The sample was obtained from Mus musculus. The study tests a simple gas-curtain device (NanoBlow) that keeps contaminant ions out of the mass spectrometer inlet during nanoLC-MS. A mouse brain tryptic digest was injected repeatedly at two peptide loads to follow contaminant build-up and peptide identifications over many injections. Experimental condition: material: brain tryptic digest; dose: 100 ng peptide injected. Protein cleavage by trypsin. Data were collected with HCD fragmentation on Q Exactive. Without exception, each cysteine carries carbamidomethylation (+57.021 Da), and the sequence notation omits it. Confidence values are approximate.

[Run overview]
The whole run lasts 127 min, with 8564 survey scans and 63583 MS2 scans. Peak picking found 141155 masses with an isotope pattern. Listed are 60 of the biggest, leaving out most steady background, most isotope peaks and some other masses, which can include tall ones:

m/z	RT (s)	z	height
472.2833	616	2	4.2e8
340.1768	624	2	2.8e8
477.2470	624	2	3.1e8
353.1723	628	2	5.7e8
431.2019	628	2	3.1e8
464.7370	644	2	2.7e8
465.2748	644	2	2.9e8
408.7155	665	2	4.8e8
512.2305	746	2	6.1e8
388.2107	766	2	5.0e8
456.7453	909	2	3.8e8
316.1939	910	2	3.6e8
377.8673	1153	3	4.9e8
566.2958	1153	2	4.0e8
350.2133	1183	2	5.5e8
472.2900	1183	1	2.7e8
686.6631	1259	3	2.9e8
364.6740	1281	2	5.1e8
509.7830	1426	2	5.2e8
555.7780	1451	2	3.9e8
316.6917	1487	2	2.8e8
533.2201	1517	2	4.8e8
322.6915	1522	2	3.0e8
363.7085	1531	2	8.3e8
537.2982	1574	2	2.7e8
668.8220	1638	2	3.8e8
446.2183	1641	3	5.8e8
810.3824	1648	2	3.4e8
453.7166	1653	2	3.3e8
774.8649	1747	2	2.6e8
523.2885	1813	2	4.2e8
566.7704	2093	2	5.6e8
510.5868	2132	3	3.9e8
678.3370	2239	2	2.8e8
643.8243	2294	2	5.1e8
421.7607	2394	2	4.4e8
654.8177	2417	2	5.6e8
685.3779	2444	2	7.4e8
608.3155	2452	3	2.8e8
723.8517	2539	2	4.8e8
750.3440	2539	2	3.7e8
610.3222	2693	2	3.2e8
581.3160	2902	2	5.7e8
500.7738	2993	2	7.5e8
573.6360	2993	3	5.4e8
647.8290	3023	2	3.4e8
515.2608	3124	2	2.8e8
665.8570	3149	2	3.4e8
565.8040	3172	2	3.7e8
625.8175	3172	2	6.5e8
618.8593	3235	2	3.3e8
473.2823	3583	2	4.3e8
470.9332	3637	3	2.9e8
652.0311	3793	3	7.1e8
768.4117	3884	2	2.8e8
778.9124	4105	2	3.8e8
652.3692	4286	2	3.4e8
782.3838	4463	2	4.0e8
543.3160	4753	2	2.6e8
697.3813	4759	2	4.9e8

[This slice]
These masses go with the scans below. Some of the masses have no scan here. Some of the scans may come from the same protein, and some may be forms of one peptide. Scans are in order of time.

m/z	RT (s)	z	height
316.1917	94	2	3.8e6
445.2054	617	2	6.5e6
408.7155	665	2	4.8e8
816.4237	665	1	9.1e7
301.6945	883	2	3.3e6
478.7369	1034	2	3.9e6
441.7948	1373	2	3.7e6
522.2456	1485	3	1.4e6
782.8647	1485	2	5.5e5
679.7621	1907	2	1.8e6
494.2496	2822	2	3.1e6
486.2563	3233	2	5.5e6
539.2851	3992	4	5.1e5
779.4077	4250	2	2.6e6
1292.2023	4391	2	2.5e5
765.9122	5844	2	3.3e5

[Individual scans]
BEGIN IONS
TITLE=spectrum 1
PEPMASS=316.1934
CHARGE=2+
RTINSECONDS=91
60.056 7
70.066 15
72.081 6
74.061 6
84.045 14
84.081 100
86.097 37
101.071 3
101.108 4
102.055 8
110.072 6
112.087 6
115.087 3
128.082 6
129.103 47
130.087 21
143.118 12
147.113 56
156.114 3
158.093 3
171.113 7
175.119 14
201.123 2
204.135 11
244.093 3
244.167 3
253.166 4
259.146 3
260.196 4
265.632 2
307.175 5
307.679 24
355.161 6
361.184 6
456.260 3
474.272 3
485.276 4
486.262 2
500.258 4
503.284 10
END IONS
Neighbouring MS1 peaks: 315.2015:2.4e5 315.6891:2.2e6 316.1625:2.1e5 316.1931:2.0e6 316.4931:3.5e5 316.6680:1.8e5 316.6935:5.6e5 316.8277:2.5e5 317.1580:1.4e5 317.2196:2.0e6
Likeliest peptide: TAAGAIK (likely)
From: Amino acid permease/ SLC12A domain-containing protein (Slc12a5, Q3TMR9), if the peptide is right
What each peak is: y1 (147.113) | y2 (260.196) | b6 (485.276) | y1-H2O (129.103) | y1-NH3 (130.087) | a1 (74.061) | prec-NH3++ (307.679) | imm K-NH3 (84.081) | imm L/I (86.097) | imm K (101.108)

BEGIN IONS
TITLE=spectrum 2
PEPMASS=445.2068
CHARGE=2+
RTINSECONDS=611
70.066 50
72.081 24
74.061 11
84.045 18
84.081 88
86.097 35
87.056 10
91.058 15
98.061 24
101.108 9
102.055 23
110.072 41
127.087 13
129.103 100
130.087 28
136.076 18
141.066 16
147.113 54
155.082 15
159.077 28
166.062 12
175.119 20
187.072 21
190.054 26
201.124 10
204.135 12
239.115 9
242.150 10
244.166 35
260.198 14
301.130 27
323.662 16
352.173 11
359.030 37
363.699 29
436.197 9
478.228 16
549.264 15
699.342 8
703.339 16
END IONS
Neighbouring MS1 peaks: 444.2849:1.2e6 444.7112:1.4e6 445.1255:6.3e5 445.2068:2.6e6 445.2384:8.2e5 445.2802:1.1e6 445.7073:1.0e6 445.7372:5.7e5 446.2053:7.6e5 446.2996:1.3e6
Likeliest peptide: GEGPASTDR (near certain)
From: Neuronal cell adhesion molecule (Nrcam, Q810U4)
What each peak is: y1 (175.119) | y4 (478.228) | y5 (549.264) | y6++ (323.662) | y7 (703.339) | y7++ (352.173) | b2 (187.072) | a2 (159.077) | prec-H2O++ (436.197) | imm P (70.066) | imm T (74.061) | imm E-H2O (84.045) | imm E (102.055)

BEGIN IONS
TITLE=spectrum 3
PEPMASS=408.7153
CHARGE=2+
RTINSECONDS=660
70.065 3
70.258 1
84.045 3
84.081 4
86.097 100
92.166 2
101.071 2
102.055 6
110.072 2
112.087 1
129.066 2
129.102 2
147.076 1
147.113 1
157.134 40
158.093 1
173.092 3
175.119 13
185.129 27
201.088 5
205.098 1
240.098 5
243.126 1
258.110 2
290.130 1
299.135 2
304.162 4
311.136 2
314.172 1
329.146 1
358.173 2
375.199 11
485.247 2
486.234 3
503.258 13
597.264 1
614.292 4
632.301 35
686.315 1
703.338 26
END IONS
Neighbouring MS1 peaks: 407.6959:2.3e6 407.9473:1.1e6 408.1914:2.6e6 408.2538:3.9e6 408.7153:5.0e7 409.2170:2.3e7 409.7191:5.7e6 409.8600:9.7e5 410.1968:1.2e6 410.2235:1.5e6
Likeliest peptide: LAEQAER (near certain)
From: 14-3-3 protein epsilon (Ywhae, P62259) (or a close relative)
What each peak is: y1 (175.119) | y2 (304.162) | y3 (375.199) | y4 (503.258) | y5 (632.301) | y6 (703.338) | b2 (185.129) | b3 (314.172) | y1-NH3 (158.093) | y3-NH3 (358.173) | y4-H2O (485.247) | y4-NH3 (486.234) | y4-H2O++ (243.126) | y5-H2O (614.292) | y6-NH3 (686.315) | a2 (157.134) | int(AE-CO) (173.092) | int(AE) (201.088) | int(EQ-H2O) (240.098) | int(EQ) (258.110) | int(AEQ-H2O) (311.136) | int(AEQ) (329.146) | imm E-H2O (84.045) | imm L/I (86.097) | imm Q (101.071) | imm E (102.055) | imm R-NH3 (112.087)

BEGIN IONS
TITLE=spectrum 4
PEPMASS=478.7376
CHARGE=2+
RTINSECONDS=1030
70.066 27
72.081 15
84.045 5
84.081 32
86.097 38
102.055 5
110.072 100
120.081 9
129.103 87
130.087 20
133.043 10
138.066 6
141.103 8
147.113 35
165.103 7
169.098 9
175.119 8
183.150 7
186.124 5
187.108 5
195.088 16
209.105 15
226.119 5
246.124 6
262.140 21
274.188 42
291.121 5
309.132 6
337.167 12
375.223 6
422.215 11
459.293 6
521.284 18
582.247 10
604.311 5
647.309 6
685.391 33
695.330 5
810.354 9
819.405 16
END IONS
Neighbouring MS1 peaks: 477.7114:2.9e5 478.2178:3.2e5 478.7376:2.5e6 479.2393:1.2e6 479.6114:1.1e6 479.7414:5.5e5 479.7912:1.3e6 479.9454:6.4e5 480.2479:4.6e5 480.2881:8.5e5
Likeliest peptide: HGNLCLDK (near certain)
From: UDP-N-acetylglucosamine--peptide N-acetylglucosaminyltransferase 110 kDa subunit (Ogt, Q8CGY8)
What each peak is: y1 (147.113) | y2 (262.140) | y3 (375.223) | y7 (819.405) | b2 (195.088) | b3 (309.132) | b4 (422.215) | b5 (582.247) | b6 (695.330) | b7 (810.354) | y1-H2O (129.103) | y1-NH3 (130.087) | b3-H2O (291.121) | imm K-NH3 (84.081) | imm L/I (86.097) | imm H (110.072) | imm C(cam) (133.043)

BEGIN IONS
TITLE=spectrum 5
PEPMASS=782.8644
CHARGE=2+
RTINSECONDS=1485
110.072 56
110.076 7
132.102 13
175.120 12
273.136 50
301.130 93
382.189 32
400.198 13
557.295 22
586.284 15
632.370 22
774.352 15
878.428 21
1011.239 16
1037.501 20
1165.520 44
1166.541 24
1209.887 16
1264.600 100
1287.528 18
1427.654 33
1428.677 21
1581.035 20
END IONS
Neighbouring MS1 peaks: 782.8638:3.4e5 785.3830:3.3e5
Likeliest peptide: HYVESASAQSGCLR (very likely)
From: N-terminal EF-hand calcium-binding protein 1 (Necab1, Q8BG18)
What each peak is: y1 (175.120) | y8 (878.428) | y11 (1165.520) | y12 (1264.600) | y13 (1427.654) | b2 (301.130) | b3 (400.198) | b7 (774.352) | b3-H2O (382.189) | a2 (273.136) | imm H (110.072)

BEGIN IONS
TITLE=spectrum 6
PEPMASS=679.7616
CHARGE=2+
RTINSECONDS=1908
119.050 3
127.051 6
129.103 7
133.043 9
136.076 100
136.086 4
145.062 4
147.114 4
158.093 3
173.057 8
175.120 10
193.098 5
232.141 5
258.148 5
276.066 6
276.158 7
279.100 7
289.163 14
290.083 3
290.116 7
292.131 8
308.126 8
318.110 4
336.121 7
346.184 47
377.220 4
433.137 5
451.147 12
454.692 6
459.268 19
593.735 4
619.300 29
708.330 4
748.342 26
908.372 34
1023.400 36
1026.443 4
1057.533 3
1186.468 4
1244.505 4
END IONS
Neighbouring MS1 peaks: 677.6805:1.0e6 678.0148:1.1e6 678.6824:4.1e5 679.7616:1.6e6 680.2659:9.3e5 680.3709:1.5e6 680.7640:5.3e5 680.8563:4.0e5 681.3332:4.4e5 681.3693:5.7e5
Likeliest peptide: N[Deamidated]GYDCECLGGGR (near certain)
From: 14 kDa phosphohistidine phosphatase (Phpt1, Q9DAK9)
What each peak is: y1 (175.120) | y2 (232.141) | y3 (289.163) | y4 (346.184) | y5 (459.268) | y6 (619.300) | y7 (748.342) | y8 (908.372) | y8++ (454.692) | y9 (1023.400) | y10 (1186.468) | y10++ (593.735) | b2 (173.057) | b3 (336.121) | b4 (451.147) | y1-NH3 (158.093) | b3-H2O (318.110) | b4-H2O (433.137) | a2 (145.062) | a3 (308.126) | int(DC) (276.066) | int(YD) (279.100) | int(CE) (290.083) | imm C(cam) (133.043) | imm Y (136.076)

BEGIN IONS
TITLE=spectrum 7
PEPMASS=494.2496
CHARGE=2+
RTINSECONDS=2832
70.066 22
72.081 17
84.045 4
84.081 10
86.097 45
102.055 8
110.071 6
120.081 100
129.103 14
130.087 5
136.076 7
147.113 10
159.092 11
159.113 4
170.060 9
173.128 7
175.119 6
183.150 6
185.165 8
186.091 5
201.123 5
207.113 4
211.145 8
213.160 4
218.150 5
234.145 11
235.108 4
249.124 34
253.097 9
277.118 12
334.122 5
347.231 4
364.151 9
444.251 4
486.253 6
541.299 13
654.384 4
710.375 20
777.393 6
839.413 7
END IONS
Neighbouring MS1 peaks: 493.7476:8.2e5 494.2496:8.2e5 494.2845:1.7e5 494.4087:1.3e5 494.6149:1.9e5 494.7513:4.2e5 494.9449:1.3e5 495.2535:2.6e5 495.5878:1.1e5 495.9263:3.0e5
Likeliest peptide: WM[Oxidation]IPPEAK (very likely)
From: Isocitrate dehydrogenase [NAD] subunit alpha, mitochondrial (Idh3a, Q9D6R2)
What each peak is: y1 (147.113) | y2 (218.150) | y4 (444.251) | y5 (541.299) | y6 (654.384) | b2 (334.122) | y1-H2O (129.103) | y1-NH3 (130.087) | y2-NH3 (201.123) | b7-CH4SO (777.393) | imm P (70.066) | imm E-H2O (84.045) | imm K-NH3 (84.081) | imm L/I (86.097) | imm E (102.055) | imm W (159.092)
Likely co-fragmented peptide: FESFEISK [z=2] - y2 (234.145) | b2 (277.118) | y3 (347.231) | b3 (364.151) | y6 (710.375) | y7 (839.413)

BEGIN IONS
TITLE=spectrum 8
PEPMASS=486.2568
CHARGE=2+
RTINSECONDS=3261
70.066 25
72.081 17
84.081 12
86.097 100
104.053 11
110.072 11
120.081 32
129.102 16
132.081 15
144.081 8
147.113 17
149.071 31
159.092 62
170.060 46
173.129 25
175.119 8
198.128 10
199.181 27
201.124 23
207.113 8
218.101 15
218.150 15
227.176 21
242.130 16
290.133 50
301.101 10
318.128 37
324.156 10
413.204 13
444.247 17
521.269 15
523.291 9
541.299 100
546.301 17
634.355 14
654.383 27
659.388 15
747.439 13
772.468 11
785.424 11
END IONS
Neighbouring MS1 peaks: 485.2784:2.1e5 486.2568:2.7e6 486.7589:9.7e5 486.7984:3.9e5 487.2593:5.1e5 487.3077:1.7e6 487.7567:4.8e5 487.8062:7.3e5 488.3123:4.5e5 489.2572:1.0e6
Compared with scan 7, the neutral mass is about 15.99 Da lighter. Recurring here: scan 7's y1, y2, y4, y5 and y6. Moved by the same mass: scan 7's b2 to 318.128.
Likeliest peptide: WMIPPEAK (near certain)
From: Isocitrate dehydrogenase [NAD] subunit alpha, mitochondrial (Idh3a, Q9D6R2)
What each peak is: y1 (147.113) | y2 (218.150) | y4 (444.247) | y5 (541.299) | y6 (654.383) | y7 (785.424) | b2 (318.128) | y1-H2O (129.102) | y2-NH3 (201.124) | y5-H2O (523.291) | b3-H2O (413.204) | a2 (290.133) | int(PPE) (324.156) | imm P (70.066) | imm K-NH3 (84.081) | imm L/I (86.097) | imm M (104.053) | imm W (159.092)

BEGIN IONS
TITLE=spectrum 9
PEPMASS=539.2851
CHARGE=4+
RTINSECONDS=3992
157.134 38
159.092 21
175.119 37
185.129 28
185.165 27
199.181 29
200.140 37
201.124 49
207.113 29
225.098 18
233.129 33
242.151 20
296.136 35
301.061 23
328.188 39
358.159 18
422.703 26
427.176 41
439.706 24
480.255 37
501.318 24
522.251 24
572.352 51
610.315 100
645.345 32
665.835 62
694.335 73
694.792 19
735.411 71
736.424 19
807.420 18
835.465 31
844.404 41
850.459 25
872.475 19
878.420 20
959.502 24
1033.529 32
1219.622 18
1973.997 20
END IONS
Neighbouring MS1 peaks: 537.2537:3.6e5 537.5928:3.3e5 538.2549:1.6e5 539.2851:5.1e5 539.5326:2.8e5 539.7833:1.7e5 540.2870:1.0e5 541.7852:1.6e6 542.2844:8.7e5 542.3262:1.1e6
Likeliest peptide: THGMLPGLQPYSHYALNVR (near certain)
From: Neuronal cell adhesion molecule (Nrcam, Q810U4)
What each peak is: y1 (175.119) | y4 (501.318) | y5 (572.352) | y6 (735.411) | y7 (872.475) | y8 (959.502) | y8++ (480.255) | y10 (1219.622) | y10++ (610.315) | b3 (296.136) | b4 (427.176) | b7 (694.335) | b8 (807.420) | y11-NH3++ (665.835) | b5-H2O (522.251) | int(AL-CO) (157.134) | int(AL) (185.129) | int(SH) (225.098) | int(LQ) (242.151)

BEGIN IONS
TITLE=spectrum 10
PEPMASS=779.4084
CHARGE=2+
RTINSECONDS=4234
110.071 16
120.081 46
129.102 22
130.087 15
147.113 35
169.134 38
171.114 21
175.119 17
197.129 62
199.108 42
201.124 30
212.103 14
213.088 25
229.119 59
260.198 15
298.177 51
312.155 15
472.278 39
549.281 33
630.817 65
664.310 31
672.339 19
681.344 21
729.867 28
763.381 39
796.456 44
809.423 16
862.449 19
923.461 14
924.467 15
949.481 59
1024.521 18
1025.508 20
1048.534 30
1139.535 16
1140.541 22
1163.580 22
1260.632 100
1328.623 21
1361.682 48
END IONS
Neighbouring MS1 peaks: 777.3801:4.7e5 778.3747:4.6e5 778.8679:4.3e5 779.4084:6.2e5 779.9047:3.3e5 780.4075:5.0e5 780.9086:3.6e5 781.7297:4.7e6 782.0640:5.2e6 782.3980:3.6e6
Likeliest peptide: VPTPN[Deamidated]VSVVDLTCR (near certain)
From: Glyceraldehyde-3-phosphate dehydrogenase (Gapdh, P16858) (or a close relative)
What each peak is: y1 (175.119) | y4 (549.281) | y5 (664.310) | y6 (763.381) | y7 (862.449) | y8 (949.481) | y9 (1048.534) | y10 (1163.580) | y11 (1260.632) | y11++ (630.817) | y12 (1361.682) | y12++ (681.344) | y13++ (729.867) | b2 (197.129) | b3 (298.177) | y12-H2O++ (672.339) | a2 (169.134) | int(PT-CO) (171.114) | int(PT) (199.108) | int(DL-CO) (201.124) | int(PN[Deamidated]) (213.088) | int(DL) (229.119) | int(PN[Deamidated]V) (312.155)

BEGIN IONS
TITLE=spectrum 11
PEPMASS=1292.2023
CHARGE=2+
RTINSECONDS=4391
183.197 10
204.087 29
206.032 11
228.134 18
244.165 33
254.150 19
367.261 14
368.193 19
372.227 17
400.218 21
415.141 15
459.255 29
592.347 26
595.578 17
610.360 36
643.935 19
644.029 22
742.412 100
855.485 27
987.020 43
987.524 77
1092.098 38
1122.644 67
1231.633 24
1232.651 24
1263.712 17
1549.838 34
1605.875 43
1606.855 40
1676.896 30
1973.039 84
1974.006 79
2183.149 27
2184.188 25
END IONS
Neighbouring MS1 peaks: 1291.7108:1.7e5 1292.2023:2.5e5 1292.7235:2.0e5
Likeliest peptide: ATVQPLPQAAGPSNQPGLLPSVSQPK as its M+1 isotope (likely) or ATVQPLPQAAGPSN[Deamidated]QPGLLPSVSQPK (long shot) or ATVQPLPQAAGPSNQ[Deamidated]PGLLPSVSQPK (long shot) or ATVQPLPQ[Deamidated]AAGPSNQPGLLPSVSQPK (long shot)
From: AP2-associated protein kinase 1 (Aak1, Q3UHJ0)
What each peak is, assuming the first: y2 (244.165) | y3 (372.227) | y4 (459.255) | y7 (742.412) | y8 (855.485) | y11 (1122.644) | y16 (1605.875) | y17 (1676.896) | y20 (1973.039) | y20++ (987.020) | y22 (2183.149) | y22++ (1092.098) | b4 (400.218) | b6 (610.360) | b3-H2O (254.150) | b6-H2O (592.347) | int(VQ) (228.134) | int(PQAA) (368.193) | y20++ 13C (987.524)

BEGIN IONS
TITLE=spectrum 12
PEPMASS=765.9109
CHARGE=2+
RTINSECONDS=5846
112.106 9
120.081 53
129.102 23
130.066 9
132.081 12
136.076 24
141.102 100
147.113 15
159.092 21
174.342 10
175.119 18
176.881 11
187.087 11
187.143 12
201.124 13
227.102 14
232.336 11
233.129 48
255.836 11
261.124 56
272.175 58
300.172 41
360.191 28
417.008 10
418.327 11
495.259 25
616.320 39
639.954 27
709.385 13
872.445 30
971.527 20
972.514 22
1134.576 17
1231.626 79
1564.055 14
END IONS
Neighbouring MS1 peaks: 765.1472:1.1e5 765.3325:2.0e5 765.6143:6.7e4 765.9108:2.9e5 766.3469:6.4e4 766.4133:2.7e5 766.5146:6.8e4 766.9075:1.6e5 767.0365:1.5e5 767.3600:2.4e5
Likeliest peptide: IWPYVYTLFSNK (near certain)
From: Adenylate kinase 4, mitochondrial (Ak4, Q9WUR9)
What each peak is: y1 (147.113) | y4 (495.259) | y6 (709.385) | y7 (872.445) | y8 (971.527) | y9 (1134.576) | y10 (1231.626) | y10++ (616.320) | b2 (300.172) | y1-H2O (129.102) | a2 (272.175) | int(PY-CO) (233.129) | int(PY) (261.124) | int(PYV) (360.191) | imm F (120.081) | imm Y (136.076) | imm W (159.092)

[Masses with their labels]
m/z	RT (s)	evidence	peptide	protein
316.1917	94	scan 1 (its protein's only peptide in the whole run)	TAAGAIK (uncertain)	Slc12a5, if the peptide is right (rests on one peptide)
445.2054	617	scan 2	GEGPASTDR	Nrcam
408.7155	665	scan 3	LAEQAER	Ywhae (or a close relative)
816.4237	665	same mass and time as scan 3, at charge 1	LAEQAER	Ywhae (or a close relative)
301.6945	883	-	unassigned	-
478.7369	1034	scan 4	HGNLCLDK	Ogt
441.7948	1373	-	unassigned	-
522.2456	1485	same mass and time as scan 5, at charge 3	HYVESASAQSGCLR	Necab1
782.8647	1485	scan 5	HYVESASAQSGCLR	Necab1
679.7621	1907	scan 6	N[Deamidated]GYDCECLGGGR	Phpt1
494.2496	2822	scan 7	WM[Oxidation]IPPEAK	Idh3a
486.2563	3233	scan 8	WMIPPEAK	Idh3a
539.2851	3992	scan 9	THGMLPGLQPYSHYALNVR	Nrcam
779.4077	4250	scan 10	VPTPN[Deamidated]VSVVDLTCR	Gapdh (or a close relative)
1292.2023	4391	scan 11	ATVQPLPQAAGPSNQPGLLPSVSQPK as its M+1 isotope (modification uncertain)	Aak1
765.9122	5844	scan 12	IWPYVYTLFSNK	Ak4

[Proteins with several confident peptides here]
- Scans 2 and 9: 2 peptides of Neuronal cell adhesion molecule (Nrcam, Q810U4). These scans cover residues 905-923 and 929-937 of its 1256 residues.